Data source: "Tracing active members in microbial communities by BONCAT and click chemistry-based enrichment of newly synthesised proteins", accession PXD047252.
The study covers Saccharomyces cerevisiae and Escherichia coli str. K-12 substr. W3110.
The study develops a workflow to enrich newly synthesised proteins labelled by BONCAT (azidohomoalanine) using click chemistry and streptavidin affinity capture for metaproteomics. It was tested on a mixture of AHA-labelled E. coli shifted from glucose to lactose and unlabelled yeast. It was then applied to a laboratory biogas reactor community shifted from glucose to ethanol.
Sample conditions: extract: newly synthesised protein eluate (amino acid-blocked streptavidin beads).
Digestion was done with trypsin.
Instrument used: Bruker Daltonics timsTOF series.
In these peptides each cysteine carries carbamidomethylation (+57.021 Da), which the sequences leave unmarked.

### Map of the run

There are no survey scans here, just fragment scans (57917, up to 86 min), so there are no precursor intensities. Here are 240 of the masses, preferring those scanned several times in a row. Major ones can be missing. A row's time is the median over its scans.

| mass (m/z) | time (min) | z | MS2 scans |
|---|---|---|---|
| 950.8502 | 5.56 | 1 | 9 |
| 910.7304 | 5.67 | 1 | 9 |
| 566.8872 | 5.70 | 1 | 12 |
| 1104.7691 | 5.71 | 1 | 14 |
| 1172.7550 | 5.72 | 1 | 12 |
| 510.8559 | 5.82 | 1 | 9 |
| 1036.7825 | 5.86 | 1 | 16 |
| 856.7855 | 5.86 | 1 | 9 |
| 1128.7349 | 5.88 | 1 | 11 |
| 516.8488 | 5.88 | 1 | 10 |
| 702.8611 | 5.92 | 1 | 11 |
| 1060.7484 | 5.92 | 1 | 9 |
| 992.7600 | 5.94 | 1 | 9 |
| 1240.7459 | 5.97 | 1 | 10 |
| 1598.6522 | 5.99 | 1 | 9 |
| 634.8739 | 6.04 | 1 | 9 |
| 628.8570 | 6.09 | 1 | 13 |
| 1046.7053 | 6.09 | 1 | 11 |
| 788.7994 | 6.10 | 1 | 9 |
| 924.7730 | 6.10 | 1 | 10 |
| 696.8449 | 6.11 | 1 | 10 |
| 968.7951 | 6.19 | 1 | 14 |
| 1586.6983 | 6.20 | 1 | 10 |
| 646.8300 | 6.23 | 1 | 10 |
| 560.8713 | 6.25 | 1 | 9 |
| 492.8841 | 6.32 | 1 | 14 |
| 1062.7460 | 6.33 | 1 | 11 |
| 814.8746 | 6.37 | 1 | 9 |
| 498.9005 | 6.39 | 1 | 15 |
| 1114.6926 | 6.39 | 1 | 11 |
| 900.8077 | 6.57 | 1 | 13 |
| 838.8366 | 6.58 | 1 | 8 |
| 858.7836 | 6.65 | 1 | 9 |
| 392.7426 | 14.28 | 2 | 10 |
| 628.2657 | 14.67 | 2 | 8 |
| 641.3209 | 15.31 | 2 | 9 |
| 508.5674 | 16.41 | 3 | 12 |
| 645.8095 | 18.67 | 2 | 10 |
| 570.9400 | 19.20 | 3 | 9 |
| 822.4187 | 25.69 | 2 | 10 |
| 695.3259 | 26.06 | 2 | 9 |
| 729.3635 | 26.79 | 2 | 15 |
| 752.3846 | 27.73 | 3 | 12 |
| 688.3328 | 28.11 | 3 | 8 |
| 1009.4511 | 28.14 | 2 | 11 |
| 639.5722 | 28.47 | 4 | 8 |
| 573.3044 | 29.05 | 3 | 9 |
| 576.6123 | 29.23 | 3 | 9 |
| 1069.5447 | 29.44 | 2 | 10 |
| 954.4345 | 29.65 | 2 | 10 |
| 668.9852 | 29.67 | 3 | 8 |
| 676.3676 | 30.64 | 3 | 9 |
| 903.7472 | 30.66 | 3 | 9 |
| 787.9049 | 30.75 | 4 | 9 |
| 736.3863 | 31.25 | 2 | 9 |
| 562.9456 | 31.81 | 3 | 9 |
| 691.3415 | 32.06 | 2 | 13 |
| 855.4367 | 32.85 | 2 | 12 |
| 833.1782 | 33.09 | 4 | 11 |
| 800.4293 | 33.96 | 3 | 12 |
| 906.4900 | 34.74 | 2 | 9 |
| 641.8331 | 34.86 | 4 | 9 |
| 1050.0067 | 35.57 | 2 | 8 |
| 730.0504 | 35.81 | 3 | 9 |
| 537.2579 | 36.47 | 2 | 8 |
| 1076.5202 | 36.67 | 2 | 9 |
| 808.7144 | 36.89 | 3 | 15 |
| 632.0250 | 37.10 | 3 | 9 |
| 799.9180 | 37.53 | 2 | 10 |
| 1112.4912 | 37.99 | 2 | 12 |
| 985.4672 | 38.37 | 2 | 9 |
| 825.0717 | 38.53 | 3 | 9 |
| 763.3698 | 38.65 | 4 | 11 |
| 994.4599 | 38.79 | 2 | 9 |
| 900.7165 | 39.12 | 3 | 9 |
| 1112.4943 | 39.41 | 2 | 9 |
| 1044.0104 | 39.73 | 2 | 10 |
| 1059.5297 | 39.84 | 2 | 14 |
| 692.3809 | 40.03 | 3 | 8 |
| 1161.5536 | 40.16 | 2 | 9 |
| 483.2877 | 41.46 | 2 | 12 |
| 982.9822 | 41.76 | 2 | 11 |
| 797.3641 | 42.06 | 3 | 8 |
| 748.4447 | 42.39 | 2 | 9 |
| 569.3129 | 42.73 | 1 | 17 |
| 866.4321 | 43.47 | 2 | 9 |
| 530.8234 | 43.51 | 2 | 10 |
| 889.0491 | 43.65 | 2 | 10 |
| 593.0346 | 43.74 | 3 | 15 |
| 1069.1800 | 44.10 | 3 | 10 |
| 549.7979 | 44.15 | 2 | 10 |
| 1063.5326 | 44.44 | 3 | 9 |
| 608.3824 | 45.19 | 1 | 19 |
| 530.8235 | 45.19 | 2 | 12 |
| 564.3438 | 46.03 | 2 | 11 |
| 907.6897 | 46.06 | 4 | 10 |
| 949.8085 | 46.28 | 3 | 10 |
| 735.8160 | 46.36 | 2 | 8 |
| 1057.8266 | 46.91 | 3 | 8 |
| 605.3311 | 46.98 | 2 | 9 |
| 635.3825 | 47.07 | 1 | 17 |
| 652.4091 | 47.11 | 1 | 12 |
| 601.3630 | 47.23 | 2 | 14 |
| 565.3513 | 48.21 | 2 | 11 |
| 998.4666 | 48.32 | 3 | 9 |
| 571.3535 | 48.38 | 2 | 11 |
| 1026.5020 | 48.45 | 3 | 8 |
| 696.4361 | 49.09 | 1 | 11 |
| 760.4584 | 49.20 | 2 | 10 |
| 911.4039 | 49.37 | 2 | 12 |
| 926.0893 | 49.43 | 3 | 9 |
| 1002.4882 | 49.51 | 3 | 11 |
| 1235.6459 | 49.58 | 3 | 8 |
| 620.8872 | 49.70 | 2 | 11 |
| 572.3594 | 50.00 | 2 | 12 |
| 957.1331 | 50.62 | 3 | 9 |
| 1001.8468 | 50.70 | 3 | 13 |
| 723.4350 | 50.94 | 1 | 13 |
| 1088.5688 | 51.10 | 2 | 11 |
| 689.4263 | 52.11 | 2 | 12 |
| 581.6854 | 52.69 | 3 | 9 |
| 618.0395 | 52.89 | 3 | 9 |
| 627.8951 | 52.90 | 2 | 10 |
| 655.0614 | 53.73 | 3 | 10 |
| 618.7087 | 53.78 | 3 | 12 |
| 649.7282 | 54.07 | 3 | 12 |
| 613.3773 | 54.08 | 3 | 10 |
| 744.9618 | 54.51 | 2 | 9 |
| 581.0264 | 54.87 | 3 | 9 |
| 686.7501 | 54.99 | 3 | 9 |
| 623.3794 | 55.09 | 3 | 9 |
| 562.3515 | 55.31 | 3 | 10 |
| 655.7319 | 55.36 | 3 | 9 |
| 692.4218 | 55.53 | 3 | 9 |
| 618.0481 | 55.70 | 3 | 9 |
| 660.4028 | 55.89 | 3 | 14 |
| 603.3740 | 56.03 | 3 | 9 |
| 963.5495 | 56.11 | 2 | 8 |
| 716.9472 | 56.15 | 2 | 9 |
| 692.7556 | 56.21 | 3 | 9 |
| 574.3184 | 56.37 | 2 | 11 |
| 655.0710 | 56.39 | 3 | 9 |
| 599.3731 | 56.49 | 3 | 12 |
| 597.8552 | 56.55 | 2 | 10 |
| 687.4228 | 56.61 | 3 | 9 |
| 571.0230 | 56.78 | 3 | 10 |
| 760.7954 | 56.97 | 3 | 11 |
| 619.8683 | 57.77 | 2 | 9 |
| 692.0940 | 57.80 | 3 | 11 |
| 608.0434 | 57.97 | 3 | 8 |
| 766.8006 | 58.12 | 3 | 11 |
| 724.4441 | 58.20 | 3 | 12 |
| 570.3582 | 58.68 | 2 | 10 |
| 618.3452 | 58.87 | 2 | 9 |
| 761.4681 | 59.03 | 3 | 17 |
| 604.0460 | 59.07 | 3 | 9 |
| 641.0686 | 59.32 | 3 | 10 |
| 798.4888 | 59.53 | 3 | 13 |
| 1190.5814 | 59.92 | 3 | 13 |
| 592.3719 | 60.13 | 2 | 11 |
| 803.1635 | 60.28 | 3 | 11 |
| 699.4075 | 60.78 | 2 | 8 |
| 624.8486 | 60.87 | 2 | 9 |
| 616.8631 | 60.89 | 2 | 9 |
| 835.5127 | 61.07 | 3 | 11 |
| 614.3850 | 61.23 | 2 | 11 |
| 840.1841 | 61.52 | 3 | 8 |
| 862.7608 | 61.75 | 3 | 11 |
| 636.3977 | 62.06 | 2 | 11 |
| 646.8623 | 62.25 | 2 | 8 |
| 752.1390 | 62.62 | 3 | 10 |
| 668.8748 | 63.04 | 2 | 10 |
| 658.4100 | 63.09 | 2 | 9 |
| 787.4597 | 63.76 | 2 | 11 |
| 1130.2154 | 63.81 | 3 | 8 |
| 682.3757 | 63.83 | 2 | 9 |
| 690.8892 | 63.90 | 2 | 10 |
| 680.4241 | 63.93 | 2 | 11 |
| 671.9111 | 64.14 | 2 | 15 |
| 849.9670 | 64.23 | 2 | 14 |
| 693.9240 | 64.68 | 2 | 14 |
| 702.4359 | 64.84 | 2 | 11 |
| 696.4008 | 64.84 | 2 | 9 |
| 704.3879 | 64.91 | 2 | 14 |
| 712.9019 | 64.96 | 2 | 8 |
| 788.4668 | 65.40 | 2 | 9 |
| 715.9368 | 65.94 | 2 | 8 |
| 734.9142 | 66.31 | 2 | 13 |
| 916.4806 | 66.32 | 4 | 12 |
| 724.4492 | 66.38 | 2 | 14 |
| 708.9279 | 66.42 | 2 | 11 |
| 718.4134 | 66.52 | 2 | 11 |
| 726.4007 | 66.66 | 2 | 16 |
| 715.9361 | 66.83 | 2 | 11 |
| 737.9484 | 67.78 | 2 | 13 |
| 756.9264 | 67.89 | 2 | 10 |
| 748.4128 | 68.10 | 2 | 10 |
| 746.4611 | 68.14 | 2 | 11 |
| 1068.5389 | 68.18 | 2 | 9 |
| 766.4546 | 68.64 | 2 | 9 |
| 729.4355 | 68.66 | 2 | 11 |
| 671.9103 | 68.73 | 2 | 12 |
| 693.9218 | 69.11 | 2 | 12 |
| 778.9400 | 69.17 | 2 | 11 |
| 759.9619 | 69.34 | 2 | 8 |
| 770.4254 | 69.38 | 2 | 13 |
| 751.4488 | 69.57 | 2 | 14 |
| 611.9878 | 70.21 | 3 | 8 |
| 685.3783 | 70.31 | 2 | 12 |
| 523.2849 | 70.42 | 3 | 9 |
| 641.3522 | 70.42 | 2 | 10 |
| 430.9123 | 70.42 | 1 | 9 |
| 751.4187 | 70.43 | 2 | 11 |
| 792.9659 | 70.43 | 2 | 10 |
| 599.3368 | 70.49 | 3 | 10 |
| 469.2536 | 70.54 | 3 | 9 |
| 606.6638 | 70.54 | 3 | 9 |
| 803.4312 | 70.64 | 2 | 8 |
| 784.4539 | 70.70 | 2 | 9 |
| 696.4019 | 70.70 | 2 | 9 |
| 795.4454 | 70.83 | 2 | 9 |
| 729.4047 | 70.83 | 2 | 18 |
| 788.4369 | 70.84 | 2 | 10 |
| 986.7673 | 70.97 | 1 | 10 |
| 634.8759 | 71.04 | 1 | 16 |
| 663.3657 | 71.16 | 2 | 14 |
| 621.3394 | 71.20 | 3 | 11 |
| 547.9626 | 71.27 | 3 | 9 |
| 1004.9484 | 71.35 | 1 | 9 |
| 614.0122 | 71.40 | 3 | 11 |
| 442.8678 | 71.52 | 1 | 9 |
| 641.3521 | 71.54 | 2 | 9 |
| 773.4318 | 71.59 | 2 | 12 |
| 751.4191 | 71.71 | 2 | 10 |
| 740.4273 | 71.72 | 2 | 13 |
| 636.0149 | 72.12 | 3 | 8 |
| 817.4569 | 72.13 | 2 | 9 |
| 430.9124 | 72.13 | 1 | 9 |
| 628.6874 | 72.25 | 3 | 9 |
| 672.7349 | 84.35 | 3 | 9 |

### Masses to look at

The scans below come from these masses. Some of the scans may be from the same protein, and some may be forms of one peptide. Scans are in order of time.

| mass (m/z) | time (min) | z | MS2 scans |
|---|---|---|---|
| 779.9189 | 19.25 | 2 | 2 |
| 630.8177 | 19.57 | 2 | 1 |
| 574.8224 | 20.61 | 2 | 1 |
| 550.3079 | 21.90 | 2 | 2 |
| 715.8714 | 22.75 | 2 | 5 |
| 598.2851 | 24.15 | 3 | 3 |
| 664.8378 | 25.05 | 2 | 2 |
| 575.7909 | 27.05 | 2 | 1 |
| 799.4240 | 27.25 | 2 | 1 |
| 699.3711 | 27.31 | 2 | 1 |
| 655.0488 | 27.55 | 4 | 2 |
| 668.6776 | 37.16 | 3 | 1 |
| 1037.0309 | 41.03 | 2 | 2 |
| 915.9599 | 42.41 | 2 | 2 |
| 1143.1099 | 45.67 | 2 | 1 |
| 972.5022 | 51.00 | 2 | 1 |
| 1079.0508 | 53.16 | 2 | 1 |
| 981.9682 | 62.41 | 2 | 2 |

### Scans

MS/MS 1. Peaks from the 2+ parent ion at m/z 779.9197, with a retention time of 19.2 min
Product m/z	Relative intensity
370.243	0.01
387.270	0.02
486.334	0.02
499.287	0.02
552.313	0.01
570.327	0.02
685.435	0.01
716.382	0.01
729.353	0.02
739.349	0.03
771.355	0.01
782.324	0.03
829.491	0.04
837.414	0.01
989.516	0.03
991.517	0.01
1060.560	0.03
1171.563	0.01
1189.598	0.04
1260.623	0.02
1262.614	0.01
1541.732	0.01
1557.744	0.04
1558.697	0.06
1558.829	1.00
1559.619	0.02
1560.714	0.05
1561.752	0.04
Ranked matches:
#1 KAVAEACGSQAVIVR, 0.99
Source protein: Phosphoenolpyruvate-protein phosphotransferase (ptsI, P08839)
Annotation: 387.270 y3; 486.334 y4; 685.435 y6; 829.491 y8; 989.516 y9; 1060.560 y10; 1189.598 y11; 1260.623 y12; 370.243 b4; 499.287 b5; 570.327 b6; 552.313 b6-H2O; 1558.829 precursor

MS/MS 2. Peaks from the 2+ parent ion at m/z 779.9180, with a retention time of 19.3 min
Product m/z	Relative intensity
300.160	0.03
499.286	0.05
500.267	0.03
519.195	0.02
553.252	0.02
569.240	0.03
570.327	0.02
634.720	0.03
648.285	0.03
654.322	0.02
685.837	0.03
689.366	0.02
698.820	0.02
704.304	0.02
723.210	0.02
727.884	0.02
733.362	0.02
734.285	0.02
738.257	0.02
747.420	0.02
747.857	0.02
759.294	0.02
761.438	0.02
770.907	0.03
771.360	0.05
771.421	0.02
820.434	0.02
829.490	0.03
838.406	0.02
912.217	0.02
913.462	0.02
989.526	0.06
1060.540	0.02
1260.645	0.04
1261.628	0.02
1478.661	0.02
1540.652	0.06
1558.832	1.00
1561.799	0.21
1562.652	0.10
Same precursor as scan 1 and at about the same time. Recurring here: scan 1's b5, b6, y8, y9, y10 and y12.
Ranked matches:
#1 KAVAEACGSQAVIVR, 0.65
Source protein: Phosphoenolpyruvate-protein phosphotransferase (ptsI, P08839), if the peptide is right
Annotation: 829.490 y8; 989.526 y9; 1060.540 y10; 1260.645 y12; 499.286 b5; 570.327 b6; 770.907 precursor-H2O²⁺; 771.421 precursor-NH3²⁺; 1558.832 precursor

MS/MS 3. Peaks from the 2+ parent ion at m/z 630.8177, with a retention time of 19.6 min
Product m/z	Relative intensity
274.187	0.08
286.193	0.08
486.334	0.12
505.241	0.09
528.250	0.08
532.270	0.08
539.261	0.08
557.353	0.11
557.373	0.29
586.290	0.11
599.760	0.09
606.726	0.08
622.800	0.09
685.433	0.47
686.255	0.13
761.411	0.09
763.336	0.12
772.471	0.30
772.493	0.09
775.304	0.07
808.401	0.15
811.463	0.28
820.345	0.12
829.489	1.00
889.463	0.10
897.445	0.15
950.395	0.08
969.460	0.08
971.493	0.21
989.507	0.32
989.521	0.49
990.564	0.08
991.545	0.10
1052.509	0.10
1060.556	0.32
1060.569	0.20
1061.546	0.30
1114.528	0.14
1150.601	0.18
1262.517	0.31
Against scan 1, this peptide measures about 298.20 Da lighter. Recurring here: that scan's y4, y6, y8, y9 and y10.
Ranked matches:
#1 AEACGSQAVIVR, 0.99
Source protein: Phosphoenolpyruvate-protein phosphotransferase (ptsI, P08839)
Annotation: 274.187 y2; 486.334 y4; 557.373 y5; 685.433 y6; 772.471 y7; 829.489 y8; 989.521 y9; 1060.556 y10; 775.304 b8; 686.255 b7-H2O

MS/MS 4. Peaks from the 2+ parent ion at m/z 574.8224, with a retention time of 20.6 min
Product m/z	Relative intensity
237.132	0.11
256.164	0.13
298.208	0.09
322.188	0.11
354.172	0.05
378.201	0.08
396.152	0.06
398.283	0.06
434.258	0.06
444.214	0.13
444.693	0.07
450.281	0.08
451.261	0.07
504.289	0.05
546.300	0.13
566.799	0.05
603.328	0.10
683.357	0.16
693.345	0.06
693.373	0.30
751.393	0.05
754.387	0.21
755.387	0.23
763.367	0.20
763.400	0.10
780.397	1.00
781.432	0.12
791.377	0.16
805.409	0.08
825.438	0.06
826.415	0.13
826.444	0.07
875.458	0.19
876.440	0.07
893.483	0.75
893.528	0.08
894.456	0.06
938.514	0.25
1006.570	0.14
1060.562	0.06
Ranked matches:
#1 AAILSNEKFR, 0.99
Source protein: Beta sliding clamp (dnaN, P0A990)
Annotation: 322.188 y2; 450.281 y3; 693.373 y5; 780.397 y6; 893.483 y7; 1006.570 y8; 256.164 b3; 763.367 y6-NH3; 875.458 y7-H2O; 1060.562 y9-NH3

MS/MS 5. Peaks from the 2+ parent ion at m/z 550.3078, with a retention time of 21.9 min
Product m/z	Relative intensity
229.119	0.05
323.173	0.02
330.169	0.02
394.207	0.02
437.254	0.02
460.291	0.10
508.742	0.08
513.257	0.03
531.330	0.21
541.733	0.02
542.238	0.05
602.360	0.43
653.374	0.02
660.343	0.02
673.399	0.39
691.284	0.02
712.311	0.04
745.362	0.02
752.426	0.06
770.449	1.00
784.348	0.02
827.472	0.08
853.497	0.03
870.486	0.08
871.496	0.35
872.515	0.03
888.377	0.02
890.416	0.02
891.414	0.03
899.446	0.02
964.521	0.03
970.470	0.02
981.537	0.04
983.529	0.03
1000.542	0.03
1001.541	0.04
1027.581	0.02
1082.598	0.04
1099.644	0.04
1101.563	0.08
Ranked matches:
#1 VETPAAATIAR, 0.99
Source protein: Phosphoenolpyruvate-protein phosphotransferase (ptsI, P08839)
Annotation: 460.291 y4; 531.330 y5; 602.360 y6; 673.399 y7; 770.449 y8; 871.496 y9; 1000.542 y10; 229.119 b2; 330.169 b3; 752.426 y8-H2O; 853.497 y9-H2O; 983.529 y10-NH3

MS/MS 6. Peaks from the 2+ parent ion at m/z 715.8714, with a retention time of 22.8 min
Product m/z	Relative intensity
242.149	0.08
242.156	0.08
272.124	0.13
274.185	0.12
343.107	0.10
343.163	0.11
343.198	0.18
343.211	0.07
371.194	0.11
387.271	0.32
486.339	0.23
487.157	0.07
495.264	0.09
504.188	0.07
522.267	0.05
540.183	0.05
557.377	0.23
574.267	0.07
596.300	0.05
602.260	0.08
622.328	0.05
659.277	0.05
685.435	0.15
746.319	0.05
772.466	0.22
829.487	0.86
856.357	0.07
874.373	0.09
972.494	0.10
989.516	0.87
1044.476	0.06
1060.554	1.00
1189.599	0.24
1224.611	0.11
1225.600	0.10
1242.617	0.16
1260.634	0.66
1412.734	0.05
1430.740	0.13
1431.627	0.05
Against scan 1, the neutral mass is about 128.10 Da lighter. Shared peaks include that scan's y3, y4, y6, y8, y9, y10, y11 and y12. Moved by the same mass: that scan's b4 to 242.149 (b3 here), b5 to 371.194 (b4 here).
Ranked matches:
#1 AVAEACGSQAVIVR, 0.99
Source protein: Phosphoenolpyruvate-protein phosphotransferase (ptsI, P08839)
Annotation: 274.185 y2; 387.271 y3; 486.339 y4; 557.377 y5; 685.435 y6; 772.466 y7; 829.487 y8; 989.516 y9; 495.264 y9²⁺; 1060.554 y10; 1189.599 y11; 1260.634 y12; 242.149 b3; 371.194 b4; 602.260 b6; 659.277 b7; 746.319 b8; 874.373 b9; 1044.476 b11; 972.494 y9-NH3; 522.267 y10-NH3²⁺; 1242.617 y12-H2O; 856.357 b9-H2O; 343.198 a4; 574.267 a6; 1430.740 precursor; 272.124 internal-AEA

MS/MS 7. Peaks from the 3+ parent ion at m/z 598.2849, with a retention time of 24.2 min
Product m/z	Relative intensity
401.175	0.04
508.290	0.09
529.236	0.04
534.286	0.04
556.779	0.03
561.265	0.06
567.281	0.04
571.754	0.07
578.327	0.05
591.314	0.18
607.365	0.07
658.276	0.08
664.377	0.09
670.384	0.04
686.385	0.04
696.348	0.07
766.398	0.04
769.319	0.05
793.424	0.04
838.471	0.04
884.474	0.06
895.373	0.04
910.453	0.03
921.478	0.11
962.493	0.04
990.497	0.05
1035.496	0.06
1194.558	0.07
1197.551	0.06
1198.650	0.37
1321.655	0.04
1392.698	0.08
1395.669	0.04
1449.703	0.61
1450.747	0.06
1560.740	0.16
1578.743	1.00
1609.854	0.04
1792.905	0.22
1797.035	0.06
Ranked matches:
#1 DVEGAERN[Deamidated]GAEGVGLYR, 0.90
Source protein: Phosphoenolpyruvate-protein phosphotransferase (ptsI, P08839)
Annotation: 508.290 y4; 607.365 y5; 664.377 y6; 793.424 y7; 921.478 y9; 1321.655 y12; 1392.698 y13; 1449.703 y14; 1578.743 y15; 401.175 b4; 1560.740 y15-H2O

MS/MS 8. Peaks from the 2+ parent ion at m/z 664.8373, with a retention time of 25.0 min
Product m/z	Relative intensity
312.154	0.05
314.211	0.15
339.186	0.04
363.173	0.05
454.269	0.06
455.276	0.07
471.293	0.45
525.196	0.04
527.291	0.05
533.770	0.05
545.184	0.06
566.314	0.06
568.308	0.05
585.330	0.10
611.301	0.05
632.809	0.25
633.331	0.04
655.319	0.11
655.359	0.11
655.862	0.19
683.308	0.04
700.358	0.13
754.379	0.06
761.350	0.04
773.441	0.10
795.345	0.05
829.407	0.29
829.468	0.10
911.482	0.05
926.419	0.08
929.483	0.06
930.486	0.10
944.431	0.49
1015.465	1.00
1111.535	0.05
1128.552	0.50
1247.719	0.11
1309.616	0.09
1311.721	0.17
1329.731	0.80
Ranked matches:
#1 SLIADEDNPNLK, 0.99
Source protein: Iron-sulfur cluster insertion protein ErpA (erpA, P0ACC5)
Annotation: 471.293 y4; 585.330 y5; 700.358 y6; 829.407 y7; 944.431 y8; 1015.465 y9; 1128.552 y10; 314.211 b3; 454.269 y4-NH3; 568.308 y5-NH3; 926.419 y8-H2O; 1111.535 y10-NH3; 611.301 b6-H2O

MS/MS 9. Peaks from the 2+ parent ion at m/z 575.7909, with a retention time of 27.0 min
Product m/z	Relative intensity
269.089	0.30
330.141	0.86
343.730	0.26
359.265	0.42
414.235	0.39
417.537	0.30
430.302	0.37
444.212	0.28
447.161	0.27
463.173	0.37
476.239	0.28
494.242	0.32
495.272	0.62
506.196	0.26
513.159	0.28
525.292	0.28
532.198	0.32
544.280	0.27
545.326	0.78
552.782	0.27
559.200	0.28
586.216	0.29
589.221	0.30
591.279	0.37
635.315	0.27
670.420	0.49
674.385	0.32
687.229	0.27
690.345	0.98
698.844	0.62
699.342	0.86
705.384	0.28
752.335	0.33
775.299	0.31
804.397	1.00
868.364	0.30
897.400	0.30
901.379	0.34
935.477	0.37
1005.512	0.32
Ranked matches:
#1 NTNFEDAKVL, 0.99
Source protein: Phosphoenolpyruvate-protein phosphotransferase (ptsI, P08839)
Annotation: 359.265 y3; 430.302 y4; 545.326 y5; 935.477 y8; 330.141 b3; 589.221 b5-NH3; 775.299 b7-NH3; 414.235 internal-DAKV

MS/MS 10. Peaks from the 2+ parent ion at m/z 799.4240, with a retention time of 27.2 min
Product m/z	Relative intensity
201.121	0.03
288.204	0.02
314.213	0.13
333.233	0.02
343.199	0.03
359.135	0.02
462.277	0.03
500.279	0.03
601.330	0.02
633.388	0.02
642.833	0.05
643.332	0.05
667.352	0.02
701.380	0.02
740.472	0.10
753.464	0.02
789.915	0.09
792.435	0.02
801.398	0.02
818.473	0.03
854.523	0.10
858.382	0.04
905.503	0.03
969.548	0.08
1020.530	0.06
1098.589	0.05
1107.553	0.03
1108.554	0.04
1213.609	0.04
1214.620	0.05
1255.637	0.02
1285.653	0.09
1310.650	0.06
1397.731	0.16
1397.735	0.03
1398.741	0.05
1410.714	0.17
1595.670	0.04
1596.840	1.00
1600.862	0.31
Relative to scan 8, this peptide measures about 269.17 Da heavier. Recurring here: scan 8's b3. Moved by the same mass: scan 8's y4 to 740.472 (y6 here), y5 to 854.523 (y7 here), y6 to 969.548 (y8 here), y7 to 1098.589 (y9 here), y8 to 1213.609 (y10 here).
Ranked matches:
#1 SLIADEDNPNLKLR, 0.99
Source protein: Iron-sulfur cluster insertion protein ErpA (erpA, P0ACC5)
Annotation: 288.204 y2; 740.472 y6; 854.523 y7; 969.548 y8; 1098.589 y9; 1213.609 y10; 642.833 y11²⁺; 1397.735 y12; 201.121 b2; 314.213 b3; 500.279 b5; 858.382 b8; 1310.650 b12; 643.332 y11²⁺ M+1; 1214.620 y10 M+1

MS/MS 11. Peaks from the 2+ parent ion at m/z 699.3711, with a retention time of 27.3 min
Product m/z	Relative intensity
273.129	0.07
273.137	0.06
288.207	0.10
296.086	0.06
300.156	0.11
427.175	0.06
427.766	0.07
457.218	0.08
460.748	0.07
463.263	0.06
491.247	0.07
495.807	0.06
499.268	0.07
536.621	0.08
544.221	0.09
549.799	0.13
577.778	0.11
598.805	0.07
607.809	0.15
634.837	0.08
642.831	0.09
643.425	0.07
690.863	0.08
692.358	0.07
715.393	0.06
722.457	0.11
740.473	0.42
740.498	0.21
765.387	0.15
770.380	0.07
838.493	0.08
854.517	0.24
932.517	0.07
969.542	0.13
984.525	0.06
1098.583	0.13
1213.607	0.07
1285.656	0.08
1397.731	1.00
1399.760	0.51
Compared with scan 10, the neutral mass is about 200.11 Da lighter. Shared peaks include that scan's y2, y6, y7, y8, y9, y10 and y11²⁺.
Ranked matches:
#1 IADEDNPNLKLR, 0.99
Source protein: Iron-sulfur cluster insertion protein ErpA (erpA, P0ACC5)
Annotation: 288.207 y2; 643.425 y5; 740.473 y6; 854.517 y7; 427.766 y7²⁺; 969.542 y8; 1098.583 y9; 549.799 y9²⁺; 1213.607 y10; 642.831 y11²⁺; 300.156 b3; 544.221 b5; 598.805 y10-NH3²⁺; 690.863 precursor-NH3²⁺; 1397.731 precursor

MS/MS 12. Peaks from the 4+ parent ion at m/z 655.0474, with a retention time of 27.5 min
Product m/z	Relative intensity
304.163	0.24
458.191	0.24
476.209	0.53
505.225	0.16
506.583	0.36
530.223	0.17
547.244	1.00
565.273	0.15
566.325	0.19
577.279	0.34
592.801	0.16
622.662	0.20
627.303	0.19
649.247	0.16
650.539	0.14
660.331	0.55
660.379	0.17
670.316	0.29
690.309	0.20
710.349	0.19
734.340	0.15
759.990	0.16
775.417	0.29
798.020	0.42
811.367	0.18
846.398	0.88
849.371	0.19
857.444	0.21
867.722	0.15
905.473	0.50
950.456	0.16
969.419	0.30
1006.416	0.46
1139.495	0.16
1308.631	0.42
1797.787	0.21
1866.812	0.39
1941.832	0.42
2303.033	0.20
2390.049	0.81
Ranked matches:
#1 QVIDASHAEGKWTGMCGELAGDER, 0.90
Source protein: Phosphoenolpyruvate-protein phosphotransferase (ptsI, P08839)
Annotation: 304.163 y2; 476.209 y4; 547.244 y5; 660.331 y6; 846.398 y8; 1006.416 y9; 1866.812 y17; 2390.049 y22; 458.191 y4-H2O; 530.223 y5-NH3; 734.340 b7-NH3; 650.539 precursor-H2O⁴⁺

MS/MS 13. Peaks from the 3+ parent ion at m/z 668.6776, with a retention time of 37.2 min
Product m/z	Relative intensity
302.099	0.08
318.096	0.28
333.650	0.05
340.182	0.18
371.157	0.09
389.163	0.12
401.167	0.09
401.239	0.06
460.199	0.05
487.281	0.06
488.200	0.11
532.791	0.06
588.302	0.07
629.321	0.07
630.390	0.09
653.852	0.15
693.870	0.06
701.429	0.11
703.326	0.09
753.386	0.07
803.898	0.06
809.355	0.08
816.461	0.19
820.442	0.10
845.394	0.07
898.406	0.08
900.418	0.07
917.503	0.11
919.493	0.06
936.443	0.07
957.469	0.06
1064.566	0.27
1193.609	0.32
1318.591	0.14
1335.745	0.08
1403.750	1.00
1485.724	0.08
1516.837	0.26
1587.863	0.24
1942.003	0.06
Ranked matches:
#1 SDDVALPLEFTDAAANKVK, 0.99
Source protein: Iron-sulfur cluster insertion protein ErpA (erpA, P0ACC5)
Annotation: 630.390 y6; 701.429 y7; 816.461 y8; 917.503 y9; 1064.566 y10; 532.791 y10²⁺; 1193.609 y11; 653.852 y12²⁺; 1403.750 y13; 1516.837 y14; 1587.863 y15; 318.096 b3; 488.200 b5; 588.302 y11-H2O²⁺; 693.870 y13-NH3²⁺; 401.167 internal-DDVA; 703.326 internal-PLEFTD

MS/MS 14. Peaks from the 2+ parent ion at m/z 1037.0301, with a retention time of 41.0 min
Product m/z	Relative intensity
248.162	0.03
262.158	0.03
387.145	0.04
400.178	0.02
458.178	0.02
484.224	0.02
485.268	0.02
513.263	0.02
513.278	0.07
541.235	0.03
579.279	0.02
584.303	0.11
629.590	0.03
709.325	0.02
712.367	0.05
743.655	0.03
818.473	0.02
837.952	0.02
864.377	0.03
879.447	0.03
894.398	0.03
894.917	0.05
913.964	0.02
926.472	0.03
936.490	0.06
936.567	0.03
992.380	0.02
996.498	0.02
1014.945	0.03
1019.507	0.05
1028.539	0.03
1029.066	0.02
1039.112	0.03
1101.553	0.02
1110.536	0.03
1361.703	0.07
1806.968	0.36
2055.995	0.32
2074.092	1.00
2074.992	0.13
Ranked matches:
#1 AEQALAQPTTDELMTLVNK, 0.70
Source protein: Phosphoenolpyruvate-protein phosphotransferase (ptsI, P08839), if the peptide is right
Annotation: 818.473 y7; 1361.703 y12; 400.178 b4; 513.263 b5; 584.303 b6; 712.367 b7; 485.268 a5

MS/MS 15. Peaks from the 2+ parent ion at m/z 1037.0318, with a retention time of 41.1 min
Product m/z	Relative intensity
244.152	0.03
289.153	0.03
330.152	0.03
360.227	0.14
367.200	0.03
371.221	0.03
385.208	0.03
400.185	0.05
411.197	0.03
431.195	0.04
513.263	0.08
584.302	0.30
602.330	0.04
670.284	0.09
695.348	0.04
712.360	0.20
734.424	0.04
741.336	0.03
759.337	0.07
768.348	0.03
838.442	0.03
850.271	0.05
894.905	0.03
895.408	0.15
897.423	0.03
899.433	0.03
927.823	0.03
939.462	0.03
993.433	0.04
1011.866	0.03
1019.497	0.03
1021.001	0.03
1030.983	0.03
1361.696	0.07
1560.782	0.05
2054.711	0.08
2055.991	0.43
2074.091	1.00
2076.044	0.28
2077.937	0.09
Ranked matches:
#1 AEQALAQPTTDELMTLVNK, 0.70
Source protein: Phosphoenolpyruvate-protein phosphotransferase (ptsI, P08839), if the peptide is right
Annotation: 360.227 y3; 1361.696 y12; 1560.782 y14; 400.185 b4; 513.263 b5; 584.302 b6; 712.360 b7; 695.348 b7-NH3

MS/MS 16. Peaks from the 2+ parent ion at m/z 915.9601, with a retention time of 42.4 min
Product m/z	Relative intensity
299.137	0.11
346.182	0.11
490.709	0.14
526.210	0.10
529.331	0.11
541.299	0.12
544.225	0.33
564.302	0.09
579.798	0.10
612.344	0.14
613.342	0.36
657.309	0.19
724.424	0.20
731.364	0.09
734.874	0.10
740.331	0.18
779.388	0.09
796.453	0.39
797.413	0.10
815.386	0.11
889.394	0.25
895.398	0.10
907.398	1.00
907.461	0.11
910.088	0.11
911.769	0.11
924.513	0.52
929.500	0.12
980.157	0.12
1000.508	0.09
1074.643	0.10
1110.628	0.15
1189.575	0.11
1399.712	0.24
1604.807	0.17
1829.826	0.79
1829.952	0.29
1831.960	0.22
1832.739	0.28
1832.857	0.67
Ranked matches:
#1 VLAEQALAQPTTDELMT, 0.90
Source protein: Phosphoenolpyruvate-protein phosphotransferase (ptsI, P08839)
Annotation: 907.398 y8; 541.299 b5; 612.344 b6; 796.453 b8; 924.513 b9; 346.182 y3-H2O; 889.394 y8-H2O; 907.461 precursor-NH3²⁺; 544.225 internal-PTTDE; 657.309 internal-PTTDEL

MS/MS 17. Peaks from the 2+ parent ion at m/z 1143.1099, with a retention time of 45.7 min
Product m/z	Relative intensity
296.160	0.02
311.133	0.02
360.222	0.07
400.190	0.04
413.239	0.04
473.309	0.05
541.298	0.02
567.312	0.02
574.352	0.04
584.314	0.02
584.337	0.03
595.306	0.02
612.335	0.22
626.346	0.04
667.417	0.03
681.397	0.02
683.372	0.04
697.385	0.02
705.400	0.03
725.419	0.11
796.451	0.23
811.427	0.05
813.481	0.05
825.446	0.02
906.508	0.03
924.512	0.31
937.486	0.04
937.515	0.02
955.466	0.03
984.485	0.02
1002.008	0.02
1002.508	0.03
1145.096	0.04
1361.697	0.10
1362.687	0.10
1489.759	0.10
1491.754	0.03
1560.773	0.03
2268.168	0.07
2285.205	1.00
Relative to scan 16, this peptide measures about 454.30 Da heavier. Shared peaks include scan 16's b5, b6, b8 and b9. Moved by the same mass: that scan's y8 to 1361.697 (y12 here).
Ranked matches:
#1 VLAEQALAQPTTDELMTLVNK, 0.99
Source protein: Phosphoenolpyruvate-protein phosphotransferase (ptsI, P08839)
Annotation: 360.222 y3; 473.309 y4; 574.352 y5; 705.400 y6; 1361.697 y12; 1489.759 y13; 1560.773 y14; 413.239 b4; 541.298 b5; 612.335 b6; 725.419 b7; 796.451 b8; 924.512 b9; 595.306 b6-NH3; 906.508 b9-H2O; 584.337 a6; 2285.205 precursor

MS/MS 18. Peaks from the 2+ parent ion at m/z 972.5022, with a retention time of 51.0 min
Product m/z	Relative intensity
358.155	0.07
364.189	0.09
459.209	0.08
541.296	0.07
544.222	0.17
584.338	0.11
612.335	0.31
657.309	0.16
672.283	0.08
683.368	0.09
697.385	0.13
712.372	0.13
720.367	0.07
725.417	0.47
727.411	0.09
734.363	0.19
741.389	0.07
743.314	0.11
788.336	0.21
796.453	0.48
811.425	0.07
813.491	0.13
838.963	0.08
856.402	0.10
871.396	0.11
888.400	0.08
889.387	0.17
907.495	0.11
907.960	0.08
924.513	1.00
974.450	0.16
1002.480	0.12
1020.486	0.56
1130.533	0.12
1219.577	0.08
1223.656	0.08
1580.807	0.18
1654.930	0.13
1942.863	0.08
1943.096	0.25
Relative to scan 16, this peptide measures about 113.08 Da heavier. Recurring here: scan 16's b5, b6, b8 and b9. Shifted by that mass: scan 16's y8 to 1020.486 (y9 here).
Ranked matches:
#1 VLAEQALAQPTTDELMTL, 0.90
Source protein: Phosphoenolpyruvate-protein phosphotransferase (ptsI, P08839)
Annotation: 364.189 y3; 1020.486 y9; 1219.577 y11; 541.296 b5; 612.335 b6; 725.417 b7; 796.453 b8; 924.513 b9; 1223.656 b12; 1580.807 b15; 1002.480 y9-H2O; 1130.533 y10-H2O; 907.495 b9-NH3; 584.338 a6; 459.209 internal-TDEL; 544.222 internal-PTTDE; 657.309 internal-PTTDEL

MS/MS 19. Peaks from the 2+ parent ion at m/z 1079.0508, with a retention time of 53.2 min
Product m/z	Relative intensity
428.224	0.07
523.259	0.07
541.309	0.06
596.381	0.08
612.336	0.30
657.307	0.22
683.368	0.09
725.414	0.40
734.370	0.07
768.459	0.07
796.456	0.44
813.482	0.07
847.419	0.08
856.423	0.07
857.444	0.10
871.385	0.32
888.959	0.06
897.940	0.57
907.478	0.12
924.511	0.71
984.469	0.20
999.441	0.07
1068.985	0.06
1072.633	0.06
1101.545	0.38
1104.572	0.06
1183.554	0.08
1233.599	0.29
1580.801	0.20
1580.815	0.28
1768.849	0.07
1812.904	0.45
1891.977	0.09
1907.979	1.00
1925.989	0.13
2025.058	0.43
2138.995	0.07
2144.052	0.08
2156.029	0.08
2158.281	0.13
Against scan 17, this peptide measures about 128.12 Da lighter. Recurring here: that scan's b6, b7, b8 and b9. Shifted by that mass: that scan's y12 to 1233.599 (y11 here).
Ranked matches:
#1 VLAEQALAQPTTDELMTLVN, 0.90
Source protein: Phosphoenolpyruvate-protein phosphotransferase (ptsI, P08839)
Annotation: 1233.599 y11; 612.336 b6; 725.414 b7; 796.456 b8; 924.511 b9; 1580.815 b15; 1812.904 b17; 1925.989 b18; 2025.058 b19; 1907.979 b18-H2O; 768.459 a8; 657.307 internal-PTTDEL

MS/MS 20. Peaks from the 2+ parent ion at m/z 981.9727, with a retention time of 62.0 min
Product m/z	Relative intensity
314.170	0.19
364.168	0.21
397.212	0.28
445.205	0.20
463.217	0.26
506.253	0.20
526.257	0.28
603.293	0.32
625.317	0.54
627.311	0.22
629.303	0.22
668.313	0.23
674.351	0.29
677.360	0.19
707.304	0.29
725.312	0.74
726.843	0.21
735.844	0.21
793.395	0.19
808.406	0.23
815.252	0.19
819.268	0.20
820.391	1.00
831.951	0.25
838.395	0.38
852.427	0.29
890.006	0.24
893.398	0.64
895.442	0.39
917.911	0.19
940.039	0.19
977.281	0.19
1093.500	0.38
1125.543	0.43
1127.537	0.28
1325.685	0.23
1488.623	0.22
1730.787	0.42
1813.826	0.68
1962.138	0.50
Ranked matches:
#1 EVDFFSIGTNDLTQYTL, 0.90
Source protein: Phosphoenolpyruvate-protein phosphotransferase (ptsI, P08839)
Annotation: 625.317 y5; 1125.543 y10; 725.312 b6; 838.395 b7; 1730.787 b15; 707.304 b6-H2O; 820.391 b7-H2O; 1813.826 b16-H2O

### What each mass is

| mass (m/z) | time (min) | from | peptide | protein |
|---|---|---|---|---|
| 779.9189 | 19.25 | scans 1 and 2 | KAVAEACGSQAVIVR | ptsI |
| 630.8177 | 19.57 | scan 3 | AEACGSQAVIVR | ptsI |
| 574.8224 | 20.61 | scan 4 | AAILSNEKFR | dnaN |
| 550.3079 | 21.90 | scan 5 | VETPAAATIAR | ptsI |
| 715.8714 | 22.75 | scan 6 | AVAEACGSQAVIVR | ptsI |
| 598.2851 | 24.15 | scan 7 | DVEGAERN[Deamidated]GAEGVGLYR | ptsI |
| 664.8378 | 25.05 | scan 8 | SLIADEDNPNLK | erpA |
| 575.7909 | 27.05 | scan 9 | NTNFEDAKVL | ptsI |
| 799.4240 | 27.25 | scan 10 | SLIADEDNPNLKLR | erpA |
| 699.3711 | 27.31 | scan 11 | IADEDNPNLKLR | erpA |
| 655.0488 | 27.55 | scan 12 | QVIDASHAEGKWTGMCGELAGDER | ptsI |
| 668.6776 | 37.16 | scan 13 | SDDVALPLEFTDAAANKVK | erpA |
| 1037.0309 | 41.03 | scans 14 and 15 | AEQALAQPTTDELMTLVNK (uncertain) | ptsI, if the peptide is right |
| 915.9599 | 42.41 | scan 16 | VLAEQALAQPTTDELMT | ptsI |
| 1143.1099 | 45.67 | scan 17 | VLAEQALAQPTTDELMTLVNK | ptsI |
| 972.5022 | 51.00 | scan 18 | VLAEQALAQPTTDELMTL | ptsI |
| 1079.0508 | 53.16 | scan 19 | VLAEQALAQPTTDELMTLVN | ptsI |
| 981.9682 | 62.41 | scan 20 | EVDFFSIGTNDLTQYTL | ptsI |

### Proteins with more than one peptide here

- Scans 1, 3, 5, 6, 7, 9, 12, 16, 17, 18, 19 and 20: 12 peptides of Phosphoenolpyruvate-protein phosphotransferase (ptsI, P08839). These scans cover residues 280-296, 318-332, 430-440, 445-461, 487-510 and 539-567 of its 575 residues. Scans 2, 14 and 15 may belong here too.
- Scans 8, 10, 11 and 13: 4 peptides of Iron-sulfur cluster insertion protein ErpA (erpA, P0ACC5). These scans cover residues 2-34 of its 114 residues.